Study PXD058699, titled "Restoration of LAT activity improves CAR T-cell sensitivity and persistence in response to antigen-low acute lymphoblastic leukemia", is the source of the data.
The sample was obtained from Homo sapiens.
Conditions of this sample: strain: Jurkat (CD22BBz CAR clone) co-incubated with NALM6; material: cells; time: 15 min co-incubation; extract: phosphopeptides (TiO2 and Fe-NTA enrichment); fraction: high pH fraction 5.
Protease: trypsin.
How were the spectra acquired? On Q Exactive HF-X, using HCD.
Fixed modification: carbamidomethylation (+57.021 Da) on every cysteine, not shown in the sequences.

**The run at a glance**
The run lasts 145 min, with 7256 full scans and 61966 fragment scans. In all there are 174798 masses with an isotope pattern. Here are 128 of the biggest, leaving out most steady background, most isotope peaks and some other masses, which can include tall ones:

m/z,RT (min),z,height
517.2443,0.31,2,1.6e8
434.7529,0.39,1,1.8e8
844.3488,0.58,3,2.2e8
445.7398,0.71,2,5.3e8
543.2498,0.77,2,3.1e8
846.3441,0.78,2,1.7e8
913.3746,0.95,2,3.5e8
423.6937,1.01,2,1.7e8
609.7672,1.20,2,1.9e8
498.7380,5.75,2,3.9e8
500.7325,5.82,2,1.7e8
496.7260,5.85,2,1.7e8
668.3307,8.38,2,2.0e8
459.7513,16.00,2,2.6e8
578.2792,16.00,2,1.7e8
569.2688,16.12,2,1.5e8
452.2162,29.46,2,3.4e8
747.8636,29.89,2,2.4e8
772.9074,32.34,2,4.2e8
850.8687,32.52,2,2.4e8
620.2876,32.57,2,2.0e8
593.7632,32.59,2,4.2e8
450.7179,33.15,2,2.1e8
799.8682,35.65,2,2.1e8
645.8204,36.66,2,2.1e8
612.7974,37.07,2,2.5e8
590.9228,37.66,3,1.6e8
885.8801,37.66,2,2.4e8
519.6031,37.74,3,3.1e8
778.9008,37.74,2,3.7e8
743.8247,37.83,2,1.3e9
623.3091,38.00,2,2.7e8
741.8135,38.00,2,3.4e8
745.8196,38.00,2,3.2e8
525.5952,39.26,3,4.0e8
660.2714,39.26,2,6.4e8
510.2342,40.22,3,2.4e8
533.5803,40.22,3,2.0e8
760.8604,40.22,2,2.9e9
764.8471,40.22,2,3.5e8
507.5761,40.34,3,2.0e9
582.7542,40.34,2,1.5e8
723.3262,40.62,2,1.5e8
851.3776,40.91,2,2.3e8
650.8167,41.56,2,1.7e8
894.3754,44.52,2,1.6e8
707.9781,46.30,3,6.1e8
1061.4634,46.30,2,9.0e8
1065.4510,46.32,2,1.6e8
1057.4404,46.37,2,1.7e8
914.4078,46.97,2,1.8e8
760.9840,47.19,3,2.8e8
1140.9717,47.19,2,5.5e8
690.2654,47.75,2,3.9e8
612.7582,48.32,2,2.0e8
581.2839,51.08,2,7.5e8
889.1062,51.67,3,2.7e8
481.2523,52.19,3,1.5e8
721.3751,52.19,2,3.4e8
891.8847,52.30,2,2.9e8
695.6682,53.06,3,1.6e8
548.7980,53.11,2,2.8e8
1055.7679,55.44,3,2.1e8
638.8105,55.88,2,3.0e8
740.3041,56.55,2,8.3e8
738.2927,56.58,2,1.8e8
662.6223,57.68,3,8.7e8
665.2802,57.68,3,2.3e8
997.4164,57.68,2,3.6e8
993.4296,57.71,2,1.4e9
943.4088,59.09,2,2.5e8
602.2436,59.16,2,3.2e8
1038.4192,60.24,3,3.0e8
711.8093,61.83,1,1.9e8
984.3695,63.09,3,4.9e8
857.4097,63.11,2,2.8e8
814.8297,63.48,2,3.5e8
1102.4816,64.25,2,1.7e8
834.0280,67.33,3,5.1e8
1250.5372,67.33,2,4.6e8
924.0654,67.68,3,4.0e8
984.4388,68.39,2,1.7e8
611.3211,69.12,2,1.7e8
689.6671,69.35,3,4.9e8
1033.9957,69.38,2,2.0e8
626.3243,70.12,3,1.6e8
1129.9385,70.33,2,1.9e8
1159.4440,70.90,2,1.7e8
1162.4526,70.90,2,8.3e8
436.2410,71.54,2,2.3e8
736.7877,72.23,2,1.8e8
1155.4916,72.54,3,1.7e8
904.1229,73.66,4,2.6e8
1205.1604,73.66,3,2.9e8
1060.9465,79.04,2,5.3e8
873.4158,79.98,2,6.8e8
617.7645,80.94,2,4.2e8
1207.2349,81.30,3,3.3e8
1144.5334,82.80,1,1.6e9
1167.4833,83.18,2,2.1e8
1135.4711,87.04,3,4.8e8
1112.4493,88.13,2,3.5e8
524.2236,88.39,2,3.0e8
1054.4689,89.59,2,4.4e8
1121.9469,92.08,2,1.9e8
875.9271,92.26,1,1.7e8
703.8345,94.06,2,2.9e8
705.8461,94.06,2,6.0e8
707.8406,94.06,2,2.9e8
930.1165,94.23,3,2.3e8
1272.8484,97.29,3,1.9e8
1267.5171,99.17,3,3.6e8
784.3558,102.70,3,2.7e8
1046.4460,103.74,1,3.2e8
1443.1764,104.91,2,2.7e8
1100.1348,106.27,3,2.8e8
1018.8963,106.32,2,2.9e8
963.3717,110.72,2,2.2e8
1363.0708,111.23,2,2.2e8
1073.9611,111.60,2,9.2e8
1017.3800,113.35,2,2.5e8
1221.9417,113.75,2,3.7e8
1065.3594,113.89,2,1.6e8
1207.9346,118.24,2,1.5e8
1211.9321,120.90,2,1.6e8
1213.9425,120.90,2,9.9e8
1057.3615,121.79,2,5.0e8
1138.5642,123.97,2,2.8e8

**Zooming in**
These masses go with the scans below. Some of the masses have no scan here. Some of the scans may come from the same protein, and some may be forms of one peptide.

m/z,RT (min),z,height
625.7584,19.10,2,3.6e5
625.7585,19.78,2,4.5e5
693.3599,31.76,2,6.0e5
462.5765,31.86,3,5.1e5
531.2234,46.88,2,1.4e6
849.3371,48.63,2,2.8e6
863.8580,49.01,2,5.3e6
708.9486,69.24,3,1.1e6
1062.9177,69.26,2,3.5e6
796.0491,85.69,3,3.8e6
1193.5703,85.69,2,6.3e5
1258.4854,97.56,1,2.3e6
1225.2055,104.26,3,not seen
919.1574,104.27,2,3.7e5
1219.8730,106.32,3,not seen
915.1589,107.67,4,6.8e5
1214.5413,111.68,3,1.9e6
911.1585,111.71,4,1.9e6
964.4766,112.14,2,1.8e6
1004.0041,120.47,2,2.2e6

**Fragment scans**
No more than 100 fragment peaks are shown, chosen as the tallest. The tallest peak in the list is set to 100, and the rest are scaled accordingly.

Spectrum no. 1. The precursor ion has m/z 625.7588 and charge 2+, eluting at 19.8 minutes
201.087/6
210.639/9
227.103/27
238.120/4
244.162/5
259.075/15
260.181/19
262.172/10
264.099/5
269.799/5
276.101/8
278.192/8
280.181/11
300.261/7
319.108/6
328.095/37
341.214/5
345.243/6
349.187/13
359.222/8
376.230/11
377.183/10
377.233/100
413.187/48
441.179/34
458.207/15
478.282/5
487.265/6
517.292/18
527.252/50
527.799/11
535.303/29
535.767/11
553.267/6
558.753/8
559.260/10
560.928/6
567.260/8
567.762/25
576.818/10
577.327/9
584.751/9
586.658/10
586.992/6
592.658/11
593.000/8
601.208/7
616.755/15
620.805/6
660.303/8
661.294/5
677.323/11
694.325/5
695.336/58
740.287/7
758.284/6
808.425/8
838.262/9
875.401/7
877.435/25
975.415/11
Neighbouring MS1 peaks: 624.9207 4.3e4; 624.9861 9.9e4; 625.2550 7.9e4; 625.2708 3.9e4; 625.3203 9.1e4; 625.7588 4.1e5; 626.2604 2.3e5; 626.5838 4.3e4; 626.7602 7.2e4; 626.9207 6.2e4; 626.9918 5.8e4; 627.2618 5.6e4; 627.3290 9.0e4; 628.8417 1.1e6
Labelled peaks:
* 280.181 = y2
* 377.233 = y3
* 478.282 = y4
* 535.303 = y5
* 695.336 = y6
* 808.425 = y7
* 975.415 = y8
* 276.101 = b2
* 262.172 = y2-H2O
* 359.222 = y3-H2O
* 517.292 = y5-H2O
* 677.323 = y6-H2O
* 877.435 = y8-H3PO4
* 259.075 = b2-NH3
* 458.207 = b4-H3PO4
* 616.755 = p-H2O++
* 319.108 = internal CGT
Interpretation: QM(ox)S(ph)LCGTPEK(+4) (prob. 0.99)
Protein: Ubiquitin carboxyl-terminal hydrolase 24 (USP24, Q9UPU5)

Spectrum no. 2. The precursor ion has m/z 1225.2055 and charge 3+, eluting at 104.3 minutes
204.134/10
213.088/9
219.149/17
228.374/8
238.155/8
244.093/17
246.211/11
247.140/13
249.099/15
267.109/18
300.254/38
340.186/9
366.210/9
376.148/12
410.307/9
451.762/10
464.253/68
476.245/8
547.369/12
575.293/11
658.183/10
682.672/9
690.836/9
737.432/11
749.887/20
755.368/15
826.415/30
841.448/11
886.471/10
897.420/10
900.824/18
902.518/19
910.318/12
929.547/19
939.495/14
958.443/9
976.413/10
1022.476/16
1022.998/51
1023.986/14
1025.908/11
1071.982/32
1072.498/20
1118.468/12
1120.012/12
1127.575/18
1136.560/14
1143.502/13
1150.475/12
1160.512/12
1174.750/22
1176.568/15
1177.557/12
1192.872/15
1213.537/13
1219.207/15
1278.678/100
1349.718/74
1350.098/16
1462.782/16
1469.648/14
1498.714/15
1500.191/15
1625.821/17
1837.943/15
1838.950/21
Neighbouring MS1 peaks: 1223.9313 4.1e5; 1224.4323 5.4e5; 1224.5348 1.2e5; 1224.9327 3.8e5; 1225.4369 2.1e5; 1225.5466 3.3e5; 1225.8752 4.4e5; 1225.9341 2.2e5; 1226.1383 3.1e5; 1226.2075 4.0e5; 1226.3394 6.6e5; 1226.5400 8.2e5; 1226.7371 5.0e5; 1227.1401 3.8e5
Labelled peaks:
* 204.134 = y2
* 464.253 = y4
* 755.368 = y6
* 826.415 = y7
* 939.495 = y8
* 1278.678 = y11
* 1349.718 = y12
* 1462.782 = y13
* 1837.943 = y16
* 267.109 = b2
* 575.293 = y5-NH3
* 249.099 = b2-H2O
* 910.318 = b15-NH3++
* 1219.207 = p-H2O+++
* 340.186 = internal PEI
* 1838.950 = y16 isotope
Interpretation: EHM(ox)M(ox)DGVTTRTFCGT(ph)PDYIAPEIIAYQPYGK (prob. 0.45); EHM(ox)M(ox)DGVT(ph)TRTFCGTPDYIAPEIIAYQPYGK (prob. 0.15); EHM(ox)M(ox)DGVTTRT(ph)FCGTPDYIAPEIIAYQPYGK (prob. 0.15); EHM(ox)M(ox)DGVTT(ph)RTFCGTPDYIAPEIIAYQPYGK (prob. 0.10)
Localization is not certain.
Protein: Protein kinase C alpha type (PRKCA, P17252)

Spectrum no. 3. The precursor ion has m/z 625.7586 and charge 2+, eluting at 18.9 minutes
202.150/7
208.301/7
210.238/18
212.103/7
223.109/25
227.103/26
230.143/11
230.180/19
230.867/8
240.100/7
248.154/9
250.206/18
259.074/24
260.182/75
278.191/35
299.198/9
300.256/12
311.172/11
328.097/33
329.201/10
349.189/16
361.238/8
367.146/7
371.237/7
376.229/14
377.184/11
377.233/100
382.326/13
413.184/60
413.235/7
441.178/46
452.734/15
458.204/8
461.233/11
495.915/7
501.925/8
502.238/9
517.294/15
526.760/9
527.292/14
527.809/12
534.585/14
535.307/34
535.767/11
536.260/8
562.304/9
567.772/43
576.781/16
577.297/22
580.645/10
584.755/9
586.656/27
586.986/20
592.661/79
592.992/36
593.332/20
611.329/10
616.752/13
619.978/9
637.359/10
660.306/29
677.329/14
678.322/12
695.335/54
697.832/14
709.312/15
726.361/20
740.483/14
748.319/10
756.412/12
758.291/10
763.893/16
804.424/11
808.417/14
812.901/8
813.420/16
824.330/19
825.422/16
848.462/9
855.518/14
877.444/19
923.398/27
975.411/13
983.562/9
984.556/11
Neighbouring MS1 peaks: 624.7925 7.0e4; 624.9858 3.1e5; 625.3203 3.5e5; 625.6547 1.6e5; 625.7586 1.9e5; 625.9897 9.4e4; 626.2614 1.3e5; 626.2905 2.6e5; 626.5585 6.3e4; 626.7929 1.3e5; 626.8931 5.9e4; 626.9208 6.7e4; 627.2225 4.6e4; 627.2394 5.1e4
The same precursor as scan 1. The peaks in common include that scan's y3, y5, y6, y7 and y8.
Labelled peaks:
* 377.233 = y3
* 535.307 = y5
* 695.335 = y6
* 808.417 = y7
* 975.411 = y8
* 517.294 = y5-H2O
* 677.329 = y6-H2O
* 877.444 = y8-H3PO4
* 212.103 = b2-CH4SO
* 259.074 = b2-NH3
* 458.204 = b4-H3PO4
* 616.752 = p-H2O++
Interpretation: QM(ox)S(ph)LCGTPEK(+4) (prob. 0.99)
Protein: Ubiquitin carboxyl-terminal hydrolase 24 (USP24, Q9UPU5)

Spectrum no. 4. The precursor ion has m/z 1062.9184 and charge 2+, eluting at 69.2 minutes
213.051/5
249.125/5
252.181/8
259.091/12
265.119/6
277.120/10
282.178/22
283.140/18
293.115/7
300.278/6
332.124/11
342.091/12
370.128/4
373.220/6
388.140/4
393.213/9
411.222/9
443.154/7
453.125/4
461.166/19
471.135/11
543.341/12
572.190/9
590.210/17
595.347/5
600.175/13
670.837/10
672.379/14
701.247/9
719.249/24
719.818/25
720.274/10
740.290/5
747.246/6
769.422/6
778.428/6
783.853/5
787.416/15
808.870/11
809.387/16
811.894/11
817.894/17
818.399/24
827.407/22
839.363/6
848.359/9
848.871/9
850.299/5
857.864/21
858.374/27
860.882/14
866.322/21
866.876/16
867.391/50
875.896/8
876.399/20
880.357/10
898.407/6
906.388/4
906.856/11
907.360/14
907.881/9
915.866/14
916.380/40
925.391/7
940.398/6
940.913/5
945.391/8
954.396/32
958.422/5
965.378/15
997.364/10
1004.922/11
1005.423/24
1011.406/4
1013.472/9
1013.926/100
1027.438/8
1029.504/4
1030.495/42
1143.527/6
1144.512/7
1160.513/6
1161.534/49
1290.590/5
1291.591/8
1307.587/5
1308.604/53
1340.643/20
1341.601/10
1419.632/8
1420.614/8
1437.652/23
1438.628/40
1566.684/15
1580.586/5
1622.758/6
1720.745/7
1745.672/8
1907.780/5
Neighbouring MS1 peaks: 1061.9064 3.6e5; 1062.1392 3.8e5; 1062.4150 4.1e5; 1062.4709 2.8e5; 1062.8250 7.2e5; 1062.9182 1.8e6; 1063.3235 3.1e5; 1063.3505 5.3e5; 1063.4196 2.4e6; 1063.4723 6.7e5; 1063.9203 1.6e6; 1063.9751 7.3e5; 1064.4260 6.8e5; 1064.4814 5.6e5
Labelled peaks:
* 282.178 = y2
* 411.222 = y3
* 543.341 = y4
* 672.379 = y5
* 787.416 = y6
* 1030.495 = y8
* 1161.534 = y9
* 1308.604 = y10
* 1437.652 = y11
* 1566.684 = y12
* 783.853 = y12++
* 848.359 = y13++
* 393.213 = y3-H2O
* 1013.472 = y8-NH3
* 1143.527 = y9-H2O
* 1144.512 = y9-NH3
* 1290.590 = y10-H2O
* 1291.591 = y10-NH3
* 1419.632 = y11-H2O
* 1420.614 = y11-NH3
* 839.363 = y13-H2O++
* 940.398 = y15-H3PO4++
* 332.124 = b3-H3PO4
* 461.166 = b4-H3PO4
* 590.210 = b5-H3PO4
* 719.249 = b6-H3PO4
* 866.322 = b7-H3PO4
* 997.364 = b8-H3PO4
* 1745.672 = b14-H3PO4
* 1013.926 = p-H3PO4++
Interpretation: FS(ph)DEEEFMNEDEK(+4)EMK(+4) (prob. 0.99)
Protein: NEDD4-binding protein 2 (N4BP2, Q86UW6)

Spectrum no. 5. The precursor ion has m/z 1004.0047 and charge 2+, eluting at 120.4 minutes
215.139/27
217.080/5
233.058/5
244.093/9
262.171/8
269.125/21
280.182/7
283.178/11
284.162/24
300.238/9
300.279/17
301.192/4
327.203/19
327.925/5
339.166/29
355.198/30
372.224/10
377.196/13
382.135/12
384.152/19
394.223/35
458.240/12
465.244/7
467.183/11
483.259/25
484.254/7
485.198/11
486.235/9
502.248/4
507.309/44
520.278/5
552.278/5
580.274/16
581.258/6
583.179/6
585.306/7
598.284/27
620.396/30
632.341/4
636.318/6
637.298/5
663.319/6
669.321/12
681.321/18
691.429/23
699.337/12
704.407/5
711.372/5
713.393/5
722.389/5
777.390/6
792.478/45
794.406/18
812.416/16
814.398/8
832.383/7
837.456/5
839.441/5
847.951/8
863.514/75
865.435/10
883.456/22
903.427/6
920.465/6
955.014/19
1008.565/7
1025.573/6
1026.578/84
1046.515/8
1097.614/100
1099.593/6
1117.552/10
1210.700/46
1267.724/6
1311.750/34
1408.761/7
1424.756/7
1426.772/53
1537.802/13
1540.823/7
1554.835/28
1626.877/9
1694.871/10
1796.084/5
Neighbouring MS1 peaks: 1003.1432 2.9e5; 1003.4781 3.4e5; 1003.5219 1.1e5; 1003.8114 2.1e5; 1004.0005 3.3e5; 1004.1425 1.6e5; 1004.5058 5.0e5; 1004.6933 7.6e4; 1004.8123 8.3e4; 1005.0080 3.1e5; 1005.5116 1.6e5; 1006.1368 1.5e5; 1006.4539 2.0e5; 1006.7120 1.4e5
Labelled peaks:
* 280.182 = y2
* 394.223 = y3
* 507.309 = y4
* 620.396 = y5
* 691.429 = y6
* 792.478 = y7
* 863.514 = y8
* 1026.578 = y9
* 1097.614 = y10
* 1210.700 = y11
* 1311.750 = y12
* 1426.772 = y13
* 1554.835 = y14
* 215.139 = b2
* 382.135 = b3
* 262.171 = y2-H2O
* 377.196 = y3-NH3
* 1008.565 = y9-H2O
* 1408.761 = y13-H2O
* 1537.802 = y14-NH3
* 847.951 = y16-H3PO4++
* 284.162 = b3-H3PO4
* 355.198 = b4-H3PO4
* 483.259 = b5-H3PO4
* 598.284 = b6-H3PO4
* 699.337 = b7-H3PO4
* 812.416 = b8-H3PO4
* 883.456 = b9-H3PO4
* 1046.515 = b10-H3PO4
* 1117.552 = b11-H3PO4
* 955.014 = p-H3PO4++
* 217.080 = internal DT
* 244.093 = internal QD
Interpretation: TIS(ph)AQDTLAYATALLNEK(+4) (prob. 0.99)
Protein: Ubiquitin carboxyl-terminal hydrolase 24 (USP24, Q9UPU5)

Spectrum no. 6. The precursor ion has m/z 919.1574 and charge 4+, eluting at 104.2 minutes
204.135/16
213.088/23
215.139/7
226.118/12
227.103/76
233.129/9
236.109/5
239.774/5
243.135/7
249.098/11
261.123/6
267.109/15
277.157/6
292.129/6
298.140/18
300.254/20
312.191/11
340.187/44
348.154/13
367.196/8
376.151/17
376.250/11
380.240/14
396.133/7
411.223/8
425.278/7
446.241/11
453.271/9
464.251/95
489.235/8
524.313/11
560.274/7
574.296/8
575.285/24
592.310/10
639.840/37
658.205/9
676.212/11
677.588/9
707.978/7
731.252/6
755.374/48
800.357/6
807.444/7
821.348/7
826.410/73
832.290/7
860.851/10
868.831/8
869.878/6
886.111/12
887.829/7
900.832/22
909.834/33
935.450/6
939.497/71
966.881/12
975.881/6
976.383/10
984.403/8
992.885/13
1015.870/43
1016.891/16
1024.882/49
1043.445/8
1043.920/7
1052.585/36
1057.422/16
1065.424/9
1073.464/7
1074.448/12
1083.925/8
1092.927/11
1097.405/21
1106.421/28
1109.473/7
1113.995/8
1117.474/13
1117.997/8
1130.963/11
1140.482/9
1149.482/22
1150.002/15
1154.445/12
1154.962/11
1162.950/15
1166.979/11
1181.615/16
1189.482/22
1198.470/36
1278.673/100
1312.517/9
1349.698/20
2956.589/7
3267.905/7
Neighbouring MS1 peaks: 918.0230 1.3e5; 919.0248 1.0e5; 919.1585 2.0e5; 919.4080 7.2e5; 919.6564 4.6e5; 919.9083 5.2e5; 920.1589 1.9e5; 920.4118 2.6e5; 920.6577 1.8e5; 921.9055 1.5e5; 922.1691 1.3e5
Labelled peaks:
* 204.135 = y2
* 367.196 = y3
* 464.251 = y4
* 592.310 = y5
* 755.374 = y6
* 826.410 = y7
* 939.497 = y8
* 1052.585 = y9
* 1181.615 = y10
* 1278.673 = y11
* 639.840 = y11++
* 1349.698 = y12
* 267.109 = b2
* 676.212 = b5
* 832.290 = b7
* 1024.882 = b17++
* 1106.421 = b18++
* 1162.950 = b19++
* 1198.470 = b20++
* 446.241 = y4-H2O
* 575.285 = y5-NH3
* 249.098 = b2-H2O
* 396.133 = b3-H2O
* 658.205 = b5-H2O
* 909.834 = b15-H2O++
* 975.881 = b17-H3PO4++
* 1015.870 = b17-H2O++
* 1057.422 = b18-H3PO4++
* 1097.405 = b18-H2O++
* 1154.445 = b19-NH3++
* 1149.482 = b20-H3PO4++
* 1189.482 = b20-H2O++
* 213.088 = internal PD
* 215.139 = internal EI-CO
* 226.118 = internal QP
* 227.103 = internal PE
* 233.129 = internal PY-CO
* 243.135 = internal EI
* 261.123 = internal PY
* 277.157 = internal YI
* 292.129 = internal YQ
* 298.140 = internal APE
* 340.187 = internal PEI
* 376.151 = internal PDY
* 411.223 = internal IAPE
* 453.271 = internal PEII
* 489.235 = internal PDYI
* 560.274 = internal PDYIA
* 976.383 = b17-H3PO4++ isotope
Interpretation: EHM(ox)M(ox)DGVTTRTFCGT(ph)PDYIAPEIIAYQPYGK (prob. 0.40); EHM(ox)M(ox)DGVT(ph)TRTFCGTPDYIAPEIIAYQPYGK (prob. 0.20); EHM(ox)M(ox)DGVTT(ph)RTFCGTPDYIAPEIIAYQPYGK (prob. 0.20); EHM(ox)M(ox)DGVTTRT(ph)FCGTPDYIAPEIIAYQPYGK (prob. 0.20)
Localization is not certain.
Protein: Protein kinase C alpha type (PRKCA, P17252)

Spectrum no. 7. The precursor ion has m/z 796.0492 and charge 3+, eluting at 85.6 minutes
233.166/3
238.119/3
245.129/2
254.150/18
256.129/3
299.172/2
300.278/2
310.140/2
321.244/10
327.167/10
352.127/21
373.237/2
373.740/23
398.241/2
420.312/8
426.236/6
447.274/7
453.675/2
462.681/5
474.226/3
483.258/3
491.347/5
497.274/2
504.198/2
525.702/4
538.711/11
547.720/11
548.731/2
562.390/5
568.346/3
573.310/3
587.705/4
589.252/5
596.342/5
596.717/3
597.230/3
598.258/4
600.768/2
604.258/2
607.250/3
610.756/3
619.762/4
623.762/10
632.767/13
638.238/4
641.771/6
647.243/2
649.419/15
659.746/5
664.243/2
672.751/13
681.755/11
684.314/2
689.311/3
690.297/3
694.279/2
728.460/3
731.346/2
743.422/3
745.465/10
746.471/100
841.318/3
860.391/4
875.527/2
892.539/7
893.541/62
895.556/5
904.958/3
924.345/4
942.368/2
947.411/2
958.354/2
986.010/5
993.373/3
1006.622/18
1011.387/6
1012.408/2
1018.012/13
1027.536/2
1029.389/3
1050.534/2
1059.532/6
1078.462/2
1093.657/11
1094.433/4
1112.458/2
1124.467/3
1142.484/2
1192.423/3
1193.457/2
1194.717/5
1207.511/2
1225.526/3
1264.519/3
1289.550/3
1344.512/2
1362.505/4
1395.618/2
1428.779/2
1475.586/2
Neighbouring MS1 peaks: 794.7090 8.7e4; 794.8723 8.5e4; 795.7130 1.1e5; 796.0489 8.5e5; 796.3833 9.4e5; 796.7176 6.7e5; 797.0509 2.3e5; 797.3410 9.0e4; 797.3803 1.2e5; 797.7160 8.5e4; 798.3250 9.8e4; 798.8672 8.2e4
Labelled peaks:
* 321.244 = y3
* 420.312 = y4
* 491.347 = y5
* 562.390 = y6
* 649.419 = y7
* 746.471 = y8
* 373.740 = y8++
* 893.541 = y9
* 447.274 = y9++
* 1006.622 = y10
* 1093.657 = y11
* 1194.717 = y12
* 1428.779 = y14
* 904.958 = y17++
* 1018.012 = y19++
* 352.127 = b3
* 958.354 = b8
* 1192.423 = b10
* 596.717 = b10++
* 647.243 = b11++
* 728.460 = y8-H2O
* 875.527 = y9-H2O
* 986.010 = y19-CH4SO++
* 1059.532 = y20-H3PO4++
* 254.150 = b3-H3PO4
* 731.346 = b7-H3PO4
* 860.391 = b8-H3PO4
* 947.411 = b9-H3PO4
* 598.258 = b11-H3PO4++
* 638.238 = b11-H2O++
* 1362.505 = b12-H2O
* 641.771 = b12-H3PO4++
* 681.755 = b12-H2O++
* 1395.618 = b13-H3PO4
* 1475.586 = b13-H2O
* 238.119 = internal PSA-H2O
* 245.129 = internal FP
* 256.129 = internal PSA
* 299.172 = internal AAVG
* 327.167 = internal PSAA
* 426.236 = internal PSAAV
* 483.258 = internal PSAAVG
* 607.250 = internal PENHE
* 694.279 = internal PENHES
Interpretation: AVT(ph)PENHESM(ox)TSIFPSAAVGLK(+4) (prob. 0.99)
Protein: NEDD4-binding protein 2 (N4BP2, Q86UW6)

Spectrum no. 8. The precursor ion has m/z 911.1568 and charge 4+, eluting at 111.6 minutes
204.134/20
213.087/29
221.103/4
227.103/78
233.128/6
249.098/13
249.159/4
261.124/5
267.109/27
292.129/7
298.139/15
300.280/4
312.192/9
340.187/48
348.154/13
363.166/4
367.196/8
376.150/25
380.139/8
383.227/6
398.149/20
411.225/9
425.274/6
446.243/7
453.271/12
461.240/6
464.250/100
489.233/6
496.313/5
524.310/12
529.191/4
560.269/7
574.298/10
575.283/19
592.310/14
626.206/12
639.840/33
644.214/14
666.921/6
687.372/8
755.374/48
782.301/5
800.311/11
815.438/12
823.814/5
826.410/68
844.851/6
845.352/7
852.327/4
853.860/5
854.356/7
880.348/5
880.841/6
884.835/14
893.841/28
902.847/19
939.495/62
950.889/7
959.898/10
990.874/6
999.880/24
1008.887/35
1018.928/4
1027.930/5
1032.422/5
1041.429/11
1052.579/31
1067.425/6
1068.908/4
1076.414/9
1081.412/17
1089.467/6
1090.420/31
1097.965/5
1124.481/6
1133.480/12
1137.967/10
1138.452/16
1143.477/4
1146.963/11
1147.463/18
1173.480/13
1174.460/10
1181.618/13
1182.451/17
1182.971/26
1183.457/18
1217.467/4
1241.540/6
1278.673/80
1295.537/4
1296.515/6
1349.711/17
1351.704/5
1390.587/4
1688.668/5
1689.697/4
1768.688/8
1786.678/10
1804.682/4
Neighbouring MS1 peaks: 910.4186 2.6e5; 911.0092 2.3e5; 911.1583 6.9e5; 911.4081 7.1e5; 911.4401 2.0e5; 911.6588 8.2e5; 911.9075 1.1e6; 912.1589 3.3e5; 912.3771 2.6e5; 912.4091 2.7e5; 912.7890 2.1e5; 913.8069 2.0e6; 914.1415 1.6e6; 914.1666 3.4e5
Labelled peaks:
* 204.134 = y2
* 367.196 = y3
* 464.250 = y4
* 592.310 = y5
* 755.374 = y6
* 826.410 = y7
* 939.495 = y8
* 1052.579 = y9
* 1181.618 = y10
* 1278.673 = y11
* 639.840 = y11++
* 1349.711 = y12
* 267.109 = b2
* 398.149 = b3
* 529.191 = b4
* 644.214 = b5
* 800.311 = b7
* 823.814 = b13++
* 852.327 = b14++
* 1804.682 = b15
* 902.847 = b15++
* 1008.887 = b17++
* 1090.420 = b18++
* 1146.963 = b19++
* 1295.537 = b22++
* 446.243 = y4-H2O
* 575.283 = y5-NH3
* 249.098 = b2-H2O
* 380.139 = b3-H2O
* 626.206 = b5-H2O
* 782.301 = b7-H2O
* 1241.540 = b11-H3PO4
* 1786.678 = b15-H2O
* 853.860 = b15-H3PO4++
* 893.841 = b15-H2O++
* 959.898 = b17-H3PO4++
* 999.880 = b17-H2O++
* 1041.429 = b18-H3PO4++
* 1081.412 = b18-H2O++
* 1097.965 = b19-H3PO4++
* 1138.452 = b19-NH3++
* 1173.480 = b20-H2O++
* 213.087 = internal PD
* 227.103 = internal PE
* 233.128 = internal PY-CO
* 261.124 = internal PY
* 292.129 = internal YQ
* 298.139 = internal APE
* 340.187 = internal PEI
* 363.166 = internal AYQ
* 376.150 = internal PDY
* 411.225 = internal IAPE
* 453.271 = internal PEII
* 489.233 = internal PDYI
* 524.310 = internal PEIIA
* 560.269 = internal PDYIA
* 687.372 = internal PEIIAY
* 854.356 = b15-H3PO4++ isotope
* 1147.463 = b19++ isotope
Interpretation: EHMMDGVT(ph)TRTFCGTPDYIAPEIIAYQPYGK (prob. 0.35); EHMMDGVTT(ph)RTFCGTPDYIAPEIIAYQPYGK (prob. 0.30); EHMMDGVTTRT(ph)FCGTPDYIAPEIIAYQPYGK (prob. 0.30)
Localization is not certain.
Protein: Protein kinase C alpha type (PRKCA, P17252)

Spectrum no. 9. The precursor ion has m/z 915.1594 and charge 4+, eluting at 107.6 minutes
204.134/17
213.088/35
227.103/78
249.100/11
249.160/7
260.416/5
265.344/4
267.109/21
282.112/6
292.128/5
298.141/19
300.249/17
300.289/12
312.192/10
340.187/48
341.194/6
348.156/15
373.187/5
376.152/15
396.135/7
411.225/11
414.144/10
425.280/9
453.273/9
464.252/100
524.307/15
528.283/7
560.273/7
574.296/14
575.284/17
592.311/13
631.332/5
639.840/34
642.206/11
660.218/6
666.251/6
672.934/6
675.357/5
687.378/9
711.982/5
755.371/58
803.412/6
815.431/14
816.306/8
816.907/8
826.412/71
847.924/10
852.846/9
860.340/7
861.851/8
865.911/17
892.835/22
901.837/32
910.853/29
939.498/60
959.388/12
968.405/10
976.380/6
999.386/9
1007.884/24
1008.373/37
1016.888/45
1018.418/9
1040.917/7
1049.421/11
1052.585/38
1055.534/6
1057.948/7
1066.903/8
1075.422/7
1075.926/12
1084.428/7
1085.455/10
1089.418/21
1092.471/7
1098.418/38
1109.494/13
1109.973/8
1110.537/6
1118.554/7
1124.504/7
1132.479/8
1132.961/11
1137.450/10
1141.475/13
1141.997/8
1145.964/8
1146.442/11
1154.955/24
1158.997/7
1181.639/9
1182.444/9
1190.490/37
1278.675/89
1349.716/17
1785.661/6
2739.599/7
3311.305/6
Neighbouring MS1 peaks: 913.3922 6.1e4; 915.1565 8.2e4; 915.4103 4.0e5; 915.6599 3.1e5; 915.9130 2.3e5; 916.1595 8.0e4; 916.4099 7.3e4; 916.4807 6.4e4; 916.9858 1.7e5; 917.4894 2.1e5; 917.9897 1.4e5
Labelled peaks:
* 204.134 = y2
* 464.252 = y4
* 592.311 = y5
* 755.371 = y6
* 826.412 = y7
* 939.498 = y8
* 1052.585 = y9
* 1181.639 = y10
* 1278.675 = y11
* 639.840 = y11++
* 1349.716 = y12
* 675.357 = y12++
* 267.109 = b2
* 414.144 = b3
* 660.218 = b5
* 816.306 = b7
* 910.853 = b15++
* 959.388 = b16++
* 1016.888 = b17++
* 1098.418 = b18++
* 1154.955 = b19++
* 1190.490 = b20++
* 968.405 = b25+++
* 575.284 = y5-NH3
* 631.332 = y11-NH3++
* 249.100 = b2-H2O
* 396.135 = b3-H2O
* 642.206 = b5-H2O
* 861.851 = b15-H3PO4++
* 901.837 = b15-H2O++
* 1007.884 = b17-H2O++
* 1008.373 = b17-NH3++
* 1049.421 = b18-H3PO4++
* 1089.418 = b18-H2O++
* 1145.964 = b19-H2O++
* 1146.442 = b19-NH3++
* 1141.475 = b20-H3PO4++
* 213.088 = internal PD
* 227.103 = internal PE
* 292.128 = internal YQ
* 298.141 = internal APE
* 340.187 = internal PEI
* 376.152 = internal PDY
* 411.225 = internal IAPE
* 453.273 = internal PEII
* 524.307 = internal PEIIA
* 560.273 = internal PDYIA
Interpretation: EHM(ox)MDGVT(ph)TRTFCGTPDYIAPEIIAYQPYGK (prob. 0.35); EHM(ox)MDGVTT(ph)RTFCGTPDYIAPEIIAYQPYGK (prob. 0.25); EHM(ox)MDGVTTRT(ph)FCGTPDYIAPEIIAYQPYGK (prob. 0.25); EHM(ox)MDGVTTRTFCGT(ph)PDYIAPEIIAYQPYGK (prob. 0.10)
Localization is not certain.
Protein: Protein kinase C alpha type (PRKCA, P17252)

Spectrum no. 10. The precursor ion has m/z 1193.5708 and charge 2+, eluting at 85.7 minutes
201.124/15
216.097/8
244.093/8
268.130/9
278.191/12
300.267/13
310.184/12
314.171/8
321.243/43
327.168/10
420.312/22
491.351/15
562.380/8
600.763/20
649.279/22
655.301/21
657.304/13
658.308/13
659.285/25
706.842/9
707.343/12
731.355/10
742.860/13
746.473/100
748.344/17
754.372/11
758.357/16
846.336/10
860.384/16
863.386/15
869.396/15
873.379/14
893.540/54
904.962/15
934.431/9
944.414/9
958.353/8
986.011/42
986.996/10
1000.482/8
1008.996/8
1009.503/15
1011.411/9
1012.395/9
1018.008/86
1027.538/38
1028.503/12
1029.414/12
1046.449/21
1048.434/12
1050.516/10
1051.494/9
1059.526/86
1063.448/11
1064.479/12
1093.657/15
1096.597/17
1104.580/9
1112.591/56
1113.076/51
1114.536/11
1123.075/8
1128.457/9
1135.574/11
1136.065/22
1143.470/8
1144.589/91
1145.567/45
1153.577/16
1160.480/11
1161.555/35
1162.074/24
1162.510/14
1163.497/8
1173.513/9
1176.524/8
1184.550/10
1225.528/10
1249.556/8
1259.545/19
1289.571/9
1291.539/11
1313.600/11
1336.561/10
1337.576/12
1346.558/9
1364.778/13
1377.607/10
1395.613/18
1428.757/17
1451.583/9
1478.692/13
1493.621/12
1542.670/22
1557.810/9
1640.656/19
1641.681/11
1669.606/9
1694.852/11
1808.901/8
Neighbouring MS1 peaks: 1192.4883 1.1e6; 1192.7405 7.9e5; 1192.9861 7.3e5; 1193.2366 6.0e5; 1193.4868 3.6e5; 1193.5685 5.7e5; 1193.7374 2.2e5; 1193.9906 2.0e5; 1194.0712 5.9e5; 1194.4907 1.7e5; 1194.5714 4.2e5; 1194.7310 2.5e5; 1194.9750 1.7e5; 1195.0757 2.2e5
The same neutral mass as scan 7, in a different charge state and at about the same time. Shared peaks include scan 7's y5, y6, y8, y9, y11, y14, y17++ and y19++.
Labelled peaks:
* 321.243 = y3
* 420.312 = y4
* 491.351 = y5
* 562.380 = y6
* 746.473 = y8
* 893.540 = y9
* 1093.657 = y11
* 1428.757 = y14
* 1557.810 = y15
* 1694.852 = y16
* 1808.901 = y17
* 904.962 = y17++
* 1018.008 = y19++
* 958.353 = b8
* 1493.621 = b13
* 1640.656 = b14
* 1364.778 = y14-CH4SO
* 986.011 = y19-CH4SO++
* 1008.996 = y19-H2O++
* 1009.503 = y19-NH3++
* 1059.526 = y20-H3PO4++
* 731.355 = b7-H3PO4
* 860.384 = b8-H3PO4
* 1395.613 = b13-H3PO4
* 1542.670 = b14-H3PO4
* 1144.589 = p-H3PO4++
* 1184.550 = p-H2O++
* 327.168 = internal PSAA
Interpretation: AVT(ph)PENHESM(ox)TSIFPSAAVGLK(+4) (prob. 0.99)
Protein: NEDD4-binding protein 2 (N4BP2, Q86UW6)

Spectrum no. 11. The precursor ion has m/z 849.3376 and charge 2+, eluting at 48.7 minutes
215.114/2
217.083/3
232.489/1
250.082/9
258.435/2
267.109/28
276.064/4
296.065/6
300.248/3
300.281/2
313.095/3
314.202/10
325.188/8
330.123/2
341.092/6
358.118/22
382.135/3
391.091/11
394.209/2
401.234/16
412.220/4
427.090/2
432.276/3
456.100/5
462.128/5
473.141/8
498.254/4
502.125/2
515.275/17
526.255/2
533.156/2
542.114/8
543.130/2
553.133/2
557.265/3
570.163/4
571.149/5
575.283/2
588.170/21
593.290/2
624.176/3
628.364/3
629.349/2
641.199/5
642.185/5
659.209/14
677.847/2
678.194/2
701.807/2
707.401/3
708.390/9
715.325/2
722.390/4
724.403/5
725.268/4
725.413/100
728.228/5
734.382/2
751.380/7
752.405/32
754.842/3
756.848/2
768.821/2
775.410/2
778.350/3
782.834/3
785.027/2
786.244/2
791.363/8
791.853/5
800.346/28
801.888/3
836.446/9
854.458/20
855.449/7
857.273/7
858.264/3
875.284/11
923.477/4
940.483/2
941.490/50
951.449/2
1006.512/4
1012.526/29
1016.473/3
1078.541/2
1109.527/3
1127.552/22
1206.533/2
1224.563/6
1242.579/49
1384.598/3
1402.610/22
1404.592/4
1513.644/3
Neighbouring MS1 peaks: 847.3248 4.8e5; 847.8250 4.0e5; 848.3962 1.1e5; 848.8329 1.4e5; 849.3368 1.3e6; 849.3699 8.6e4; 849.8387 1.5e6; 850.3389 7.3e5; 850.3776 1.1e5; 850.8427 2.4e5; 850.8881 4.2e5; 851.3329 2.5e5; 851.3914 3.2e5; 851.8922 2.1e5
Labelled peaks:
* 314.202 = y2
* 401.234 = y3
* 515.275 = y4
* 628.364 = y5
* 725.413 = y6
* 854.458 = y7
* 941.490 = y8
* 1012.526 = y9
* 1127.552 = y10
* 1242.579 = y11
* 1402.610 = y12
* 701.807 = y12++
* 296.065 = b2
* 456.100 = b3
* 498.254 = y4-NH3
* 707.401 = y6-H2O
* 708.390 = y6-NH3
* 836.446 = y7-H2O
* 923.477 = y8-H2O
* 1224.563 = y11-H2O
* 1384.598 = y12-H2O
* 1513.644 = y13-NH3
* 358.118 = b3-H3PO4
* 473.141 = b4-H3PO4
* 588.170 = b5-H3PO4
* 659.209 = b6-H3PO4
* 875.284 = b8-H3PO4
* 800.346 = p-H3PO4++
* 217.083 = internal SE
* 276.064 = internal CD
* 325.188 = internal PLN
* 391.091 = internal CDD
* 412.220 = internal PLNS
* 462.128 = internal CDDA
* 575.283 = internal PLNSY
Interpretation: S(ph)QCDDASEPLNSYK(+4) (prob. 0.99)
Protein: NEDD4-binding protein 2 (N4BP2, Q86UW6)

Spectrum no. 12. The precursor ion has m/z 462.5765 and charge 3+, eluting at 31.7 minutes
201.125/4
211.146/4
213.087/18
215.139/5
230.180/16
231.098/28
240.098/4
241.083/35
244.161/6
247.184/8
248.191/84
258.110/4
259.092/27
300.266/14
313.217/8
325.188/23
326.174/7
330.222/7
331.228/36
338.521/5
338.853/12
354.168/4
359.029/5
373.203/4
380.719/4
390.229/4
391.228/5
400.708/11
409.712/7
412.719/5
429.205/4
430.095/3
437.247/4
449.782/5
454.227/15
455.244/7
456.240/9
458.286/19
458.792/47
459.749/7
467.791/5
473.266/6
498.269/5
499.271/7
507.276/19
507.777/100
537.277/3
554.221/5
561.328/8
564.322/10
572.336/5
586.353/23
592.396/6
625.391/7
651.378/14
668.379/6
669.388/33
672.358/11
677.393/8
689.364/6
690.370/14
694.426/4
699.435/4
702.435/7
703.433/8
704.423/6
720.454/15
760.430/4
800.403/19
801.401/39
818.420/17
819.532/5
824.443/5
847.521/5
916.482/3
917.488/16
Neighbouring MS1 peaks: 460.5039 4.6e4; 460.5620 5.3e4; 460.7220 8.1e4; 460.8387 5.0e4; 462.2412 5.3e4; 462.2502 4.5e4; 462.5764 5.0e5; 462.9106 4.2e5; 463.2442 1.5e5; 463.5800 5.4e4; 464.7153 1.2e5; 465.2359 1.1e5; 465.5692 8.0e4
Labelled peaks:
* 248.191 = y2
* 429.205 = y3
* 561.328 = y4
* 690.370 = y5
* 818.420 = y6
* 409.712 = y6++
* 917.488 = y7
* 507.777 = y8++
* 338.853 = y8+++
* 564.322 = y9++
* 259.092 = b2
* 230.180 = y2-H2O
* 331.228 = y3-H3PO4
* 592.396 = y5-H3PO4
* 672.358 = y5-H2O
* 720.454 = y6-H3PO4
* 800.403 = y6-H2O
* 801.401 = y6-NH3
* 400.708 = y6-H2O++
* 819.532 = y7-H3PO4
* 458.792 = y8-H3PO4++
* 499.271 = y8-NH3++
* 241.083 = b2-H2O
* 354.168 = b3-H2O
* 231.098 = a2
* 211.146 = internal IP
* 240.098 = internal QE-H2O
* 258.110 = internal QE
* 325.188 = internal PVQ
* 390.229 = internal QEK(+4)
* 454.227 = internal PVQE
* 586.353 = internal PVQEK(+4)
Interpretation: EEIPVQEK(+4)T(ph)PK(+4) (prob. 0.99)
Protein: RAD51-associated protein 1 (RAD51AP1, Q96B01)

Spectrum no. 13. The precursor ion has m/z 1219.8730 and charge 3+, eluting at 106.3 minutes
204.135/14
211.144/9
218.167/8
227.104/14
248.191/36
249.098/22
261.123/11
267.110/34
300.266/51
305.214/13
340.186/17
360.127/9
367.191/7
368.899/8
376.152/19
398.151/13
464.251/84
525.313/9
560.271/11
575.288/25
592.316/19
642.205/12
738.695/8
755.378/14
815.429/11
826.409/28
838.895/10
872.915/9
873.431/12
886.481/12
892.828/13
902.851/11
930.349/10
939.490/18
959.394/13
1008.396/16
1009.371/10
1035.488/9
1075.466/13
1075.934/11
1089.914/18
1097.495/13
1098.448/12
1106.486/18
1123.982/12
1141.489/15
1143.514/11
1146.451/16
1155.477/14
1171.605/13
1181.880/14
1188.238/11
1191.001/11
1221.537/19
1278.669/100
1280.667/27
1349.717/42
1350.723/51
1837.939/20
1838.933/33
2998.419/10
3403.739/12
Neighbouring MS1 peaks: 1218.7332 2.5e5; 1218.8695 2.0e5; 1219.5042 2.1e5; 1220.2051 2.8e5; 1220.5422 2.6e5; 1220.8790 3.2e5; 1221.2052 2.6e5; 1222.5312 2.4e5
Labelled peaks:
* 204.135 = y2
* 367.191 = y3
* 464.251 = y4
* 592.316 = y5
* 755.378 = y6
* 826.409 = y7
* 939.490 = y8
* 1278.669 = y11
* 1349.717 = y12
* 1837.939 = y16
* 2998.419 = y26
* 267.110 = b2
* 398.151 = b3
* 575.288 = y5-NH3
* 249.098 = b2-H2O
* 642.205 = b5-H2O
* 1089.914 = b18-NH3++
* 1146.451 = b19-NH3++
* 1141.489 = b20-H3PO4++
* 227.104 = internal PE
* 261.123 = internal PY
* 340.186 = internal PEI
* 376.152 = internal PDY
* 560.271 = internal PDYIA
* 1350.723 = y12 isotope
* 1838.933 = y16 isotope
Interpretation: EHMM(ox)DGVTTRTFCGT(ph)PDYIAPEIIAYQPYGK (prob. 0.45); EHMM(ox)DGVT(ph)TRTFCGTPDYIAPEIIAYQPYGK (prob. 0.15); EHMM(ox)DGVTTRT(ph)FCGTPDYIAPEIIAYQPYGK (prob. 0.15); EHMM(ox)DGVTT(ph)RTFCGTPDYIAPEIIAYQPYGK (prob. 0.15)
Localization is not certain.
Protein: Protein kinase C alpha type (PRKCA, P17252)

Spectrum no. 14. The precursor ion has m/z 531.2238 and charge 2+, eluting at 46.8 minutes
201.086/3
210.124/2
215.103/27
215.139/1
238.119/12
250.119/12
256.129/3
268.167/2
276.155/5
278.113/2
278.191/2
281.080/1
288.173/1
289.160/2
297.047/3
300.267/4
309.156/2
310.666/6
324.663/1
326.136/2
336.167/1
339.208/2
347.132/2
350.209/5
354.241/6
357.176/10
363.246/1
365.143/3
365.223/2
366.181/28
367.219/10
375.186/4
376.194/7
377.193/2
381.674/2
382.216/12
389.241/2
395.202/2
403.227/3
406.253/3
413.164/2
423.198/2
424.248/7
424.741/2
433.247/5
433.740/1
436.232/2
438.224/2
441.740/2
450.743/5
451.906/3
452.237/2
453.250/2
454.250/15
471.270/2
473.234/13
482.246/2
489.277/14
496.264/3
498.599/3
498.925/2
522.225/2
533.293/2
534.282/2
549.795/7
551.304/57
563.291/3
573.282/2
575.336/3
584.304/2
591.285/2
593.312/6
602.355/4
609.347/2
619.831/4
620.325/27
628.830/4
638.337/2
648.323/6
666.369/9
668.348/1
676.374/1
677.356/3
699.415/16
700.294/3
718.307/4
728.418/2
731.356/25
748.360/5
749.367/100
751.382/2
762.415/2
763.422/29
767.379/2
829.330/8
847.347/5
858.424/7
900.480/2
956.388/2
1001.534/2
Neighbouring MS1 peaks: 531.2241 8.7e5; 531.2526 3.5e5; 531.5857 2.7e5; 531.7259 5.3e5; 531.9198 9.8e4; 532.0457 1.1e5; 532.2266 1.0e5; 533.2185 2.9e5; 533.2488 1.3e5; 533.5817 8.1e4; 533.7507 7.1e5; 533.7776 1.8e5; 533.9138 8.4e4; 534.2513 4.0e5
Labelled peaks:
* 367.219 = y2
* 454.250 = y3
* 551.304 = y4
* 276.155 = y4++
* 718.307 = y5
* 847.347 = y6
* 215.103 = b2
* 533.293 = y4-H2O
* 534.282 = y4-NH3
* 620.325 = y5-H3PO4
* 700.294 = y5-H2O
* 310.666 = y5-H3PO4++
* 749.367 = y6-H3PO4
* 829.330 = y6-H2O
* 375.186 = y6-H3PO4++
* 326.136 = b3-H2O
* 413.164 = b4-H3PO4
* 522.225 = p-H2O++
* 297.047 = internal ES(ph)
Interpretation: DVES(ph)PSWR(+6) (prob. 0.99)
Protein: Unconventional myosin-Ic (MYO1C, O00159)

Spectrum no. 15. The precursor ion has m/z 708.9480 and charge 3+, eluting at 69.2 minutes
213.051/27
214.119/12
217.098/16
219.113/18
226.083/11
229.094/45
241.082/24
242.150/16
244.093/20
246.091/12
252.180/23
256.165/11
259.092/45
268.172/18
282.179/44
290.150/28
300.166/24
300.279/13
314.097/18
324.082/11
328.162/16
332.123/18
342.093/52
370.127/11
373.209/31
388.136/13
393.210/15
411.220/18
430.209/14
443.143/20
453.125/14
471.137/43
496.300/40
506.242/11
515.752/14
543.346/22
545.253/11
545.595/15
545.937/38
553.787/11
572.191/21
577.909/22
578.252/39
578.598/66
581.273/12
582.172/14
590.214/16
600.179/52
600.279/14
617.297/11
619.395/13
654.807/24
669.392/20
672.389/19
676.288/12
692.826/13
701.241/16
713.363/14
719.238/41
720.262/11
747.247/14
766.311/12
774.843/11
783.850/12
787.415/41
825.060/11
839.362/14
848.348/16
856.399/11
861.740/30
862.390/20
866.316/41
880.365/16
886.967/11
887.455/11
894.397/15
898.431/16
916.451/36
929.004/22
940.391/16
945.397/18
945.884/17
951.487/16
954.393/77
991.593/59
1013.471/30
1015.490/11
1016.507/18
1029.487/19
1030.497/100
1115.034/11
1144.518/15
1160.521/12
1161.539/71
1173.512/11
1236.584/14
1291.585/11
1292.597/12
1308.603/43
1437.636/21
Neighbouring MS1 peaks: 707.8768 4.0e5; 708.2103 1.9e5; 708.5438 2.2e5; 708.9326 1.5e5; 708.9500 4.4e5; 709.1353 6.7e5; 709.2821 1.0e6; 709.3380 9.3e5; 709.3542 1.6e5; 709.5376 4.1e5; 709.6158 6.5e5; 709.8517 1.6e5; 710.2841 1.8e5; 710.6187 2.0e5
The same neutral mass as scan 4, at another charge and at about the same time. The peaks in common include that scan's y4, y5, y6, y8, y9, y10, y11 and y12++.
Labelled peaks:
* 282.179 = y2
* 411.220 = y3
* 543.346 = y4
* 672.389 = y5
* 787.415 = y6
* 916.451 = y7
* 1030.497 = y8
* 515.752 = y8++
* 1161.539 = y9
* 581.273 = y9++
* 1308.603 = y10
* 654.807 = y10++
* 1437.636 = y11
* 783.850 = y12++
* 393.210 = y3-H2O
* 898.431 = y7-H2O
* 1013.471 = y8-NH3
* 1144.518 = y9-NH3
* 1291.585 = y10-NH3
* 774.843 = y12-H2O++
* 839.362 = y13-H2O++
* 940.391 = y15-H3PO4++
* 217.098 = b2-H3PO4
* 332.123 = b3-H3PO4
* 590.214 = b5-H3PO4
* 866.316 = b7-H3PO4
* 676.288 = p-H3PO4+++
* 370.127 = internal EEE-H2O
* 388.136 = internal EEE
* 506.242 = internal EDEK(+4)
* 1292.597 = y10-NH3 isotope
Interpretation: FS(ph)DEEEFMNEDEK(+4)EMK(+4) (prob. 0.99)
Protein: NEDD4-binding protein 2 (N4BP2, Q86UW6)

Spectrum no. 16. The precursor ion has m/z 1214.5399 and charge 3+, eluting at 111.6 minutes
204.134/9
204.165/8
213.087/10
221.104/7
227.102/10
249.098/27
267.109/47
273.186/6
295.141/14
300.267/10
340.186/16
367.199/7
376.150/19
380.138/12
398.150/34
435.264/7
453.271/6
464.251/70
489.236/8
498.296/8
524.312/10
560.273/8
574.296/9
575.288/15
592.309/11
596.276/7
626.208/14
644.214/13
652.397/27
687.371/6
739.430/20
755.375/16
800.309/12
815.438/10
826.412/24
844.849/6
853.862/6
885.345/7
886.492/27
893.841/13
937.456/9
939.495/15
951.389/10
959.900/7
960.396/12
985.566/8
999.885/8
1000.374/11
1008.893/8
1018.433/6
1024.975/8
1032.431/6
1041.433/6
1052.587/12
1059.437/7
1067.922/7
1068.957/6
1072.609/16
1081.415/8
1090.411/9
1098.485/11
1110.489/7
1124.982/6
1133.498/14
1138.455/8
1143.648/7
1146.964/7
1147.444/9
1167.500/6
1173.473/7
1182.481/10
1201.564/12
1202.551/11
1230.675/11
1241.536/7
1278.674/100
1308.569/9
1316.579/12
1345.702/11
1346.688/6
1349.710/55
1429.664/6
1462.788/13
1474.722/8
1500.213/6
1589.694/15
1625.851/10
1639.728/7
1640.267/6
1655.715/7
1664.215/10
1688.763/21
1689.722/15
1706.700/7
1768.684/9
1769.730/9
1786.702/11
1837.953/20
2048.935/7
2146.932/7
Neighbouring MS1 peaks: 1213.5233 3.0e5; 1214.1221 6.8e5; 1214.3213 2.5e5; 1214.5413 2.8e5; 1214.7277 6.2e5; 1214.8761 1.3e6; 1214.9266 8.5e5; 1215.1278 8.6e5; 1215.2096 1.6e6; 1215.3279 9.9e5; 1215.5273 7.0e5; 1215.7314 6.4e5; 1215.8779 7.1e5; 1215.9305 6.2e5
Labelled peaks:
* 204.134 = y2
* 367.199 = y3
* 464.251 = y4
* 592.309 = y5
* 755.375 = y6
* 826.412 = y7
* 939.495 = y8
* 1052.587 = y9
* 1278.674 = y11
* 1349.710 = y12
* 1462.788 = y13
* 1625.851 = y14
* 1837.953 = y16
* 267.109 = b2
* 398.150 = b3
* 644.214 = b5
* 800.309 = b7
* 1008.893 = b17++
* 1090.411 = b18++
* 1146.964 = b19++
* 1182.481 = b20++
* 1589.694 = b27++
* 575.288 = y5-NH3
* 249.098 = b2-H2O
* 380.138 = b3-H2O
* 626.208 = b5-H2O
* 1241.536 = b11-H2O
* 1706.700 = b15-H3PO4
* 853.862 = b15-H3PO4++
* 893.841 = b15-H2O++
* 959.900 = b17-H3PO4++
* 999.885 = b17-H2O++
* 1000.374 = b17-NH3++
* 1041.433 = b18-H3PO4++
* 1081.415 = b18-H2O++
* 1138.455 = b19-NH3++
* 1133.498 = b20-H3PO4++
* 1173.473 = b20-H2O++
* 213.087 = internal PD
* 227.102 = internal PE
* 340.186 = internal PEI
* 376.150 = internal PDY
* 453.271 = internal PEII
* 489.236 = internal PDYI
* 524.312 = internal PEIIA
* 560.273 = internal PDYIA
* 687.371 = internal PEIIAY
* 960.396 = b17-H3PO4++ isotope
Interpretation: EHMMDGVTTRTFCGT(ph)PDYIAPEIIAYQPYGK (prob. 0.45); EHMMDGVT(ph)TRTFCGTPDYIAPEIIAYQPYGK (prob. 0.20); EHMMDGVTTRT(ph)FCGTPDYIAPEIIAYQPYGK (prob. 0.20); EHMMDGVTT(ph)RTFCGTPDYIAPEIIAYQPYGK (prob. 0.15)
Localization is not certain.
Protein: Protein kinase C alpha type (PRKCA, P17252)

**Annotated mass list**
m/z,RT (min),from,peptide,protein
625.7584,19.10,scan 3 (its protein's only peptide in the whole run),QM(ox)S(ph)LCGTPEK(+4),USP24 (rests on one peptide)
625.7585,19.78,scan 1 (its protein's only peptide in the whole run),QM(ox)S(ph)LCGTPEK(+4),USP24 (rests on one peptide)
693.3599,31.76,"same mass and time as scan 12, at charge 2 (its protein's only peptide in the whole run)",EEIPVQEK(+4)T(ph)PK(+4),RAD51AP1 (rests on one peptide)
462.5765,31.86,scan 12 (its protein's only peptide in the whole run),EEIPVQEK(+4)T(ph)PK(+4),RAD51AP1 (rests on one peptide)
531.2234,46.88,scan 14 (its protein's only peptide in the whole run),DVES(ph)PSWR(+6),MYO1C (rests on one peptide)
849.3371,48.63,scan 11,S(ph)QCDDASEPLNSYK(+4),N4BP2
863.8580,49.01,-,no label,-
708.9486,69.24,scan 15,FS(ph)DEEEFMNEDEK(+4)EMK(+4),N4BP2
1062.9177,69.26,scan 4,FS(ph)DEEEFMNEDEK(+4)EMK(+4),N4BP2
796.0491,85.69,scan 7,AVT(ph)PENHESM(ox)TSIFPSAAVGLK(+4),N4BP2
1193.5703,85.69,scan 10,AVT(ph)PENHESM(ox)TSIFPSAAVGLK(+4),N4BP2
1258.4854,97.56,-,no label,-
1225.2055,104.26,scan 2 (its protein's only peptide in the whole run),EHM(ox)M(ox)DGVTTRTFCGT(ph)PDYIAPEIIAYQPYGK (site uncertain),PRKCA (rests on one peptide)
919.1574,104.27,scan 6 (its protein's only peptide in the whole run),EHM(ox)M(ox)DGVTTRTFCGT(ph)PDYIAPEIIAYQPYGK (site uncertain),PRKCA (rests on one peptide)
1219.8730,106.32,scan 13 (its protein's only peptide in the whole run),EHMM(ox)DGVTTRTFCGT(ph)PDYIAPEIIAYQPYGK (site uncertain),PRKCA (rests on one peptide)
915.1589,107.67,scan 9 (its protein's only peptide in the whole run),EHM(ox)MDGVT(ph)TRTFCGTPDYIAPEIIAYQPYGK (site uncertain),PRKCA (rests on one peptide)
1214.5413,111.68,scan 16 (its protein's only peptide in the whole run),EHMMDGVTTRTFCGT(ph)PDYIAPEIIAYQPYGK (site uncertain),PRKCA (rests on one peptide)
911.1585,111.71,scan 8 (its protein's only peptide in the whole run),EHMMDGVT(ph)TRTFCGTPDYIAPEIIAYQPYGK (site uncertain),PRKCA (rests on one peptide)
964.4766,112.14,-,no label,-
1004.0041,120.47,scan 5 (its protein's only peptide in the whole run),TIS(ph)AQDTLAYATALLNEK(+4),USP24 (rests on one peptide)

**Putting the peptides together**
- Scans 1, 3 and 5: 2 peptides of Ubiquitin carboxyl-terminal hydrolase 24 (USP24, Q9UPU5). These scans cover residues 1283-1292 and 2559-2576 of its 2620 residues.
- Scans 4, 7, 10, 11 and 15: 3 peptides of NEDD4-binding protein 2 (N4BP2, Q86UW6). These scans cover residues 854-867, 1208-1229 and 1324-1339 of its 1770 residues.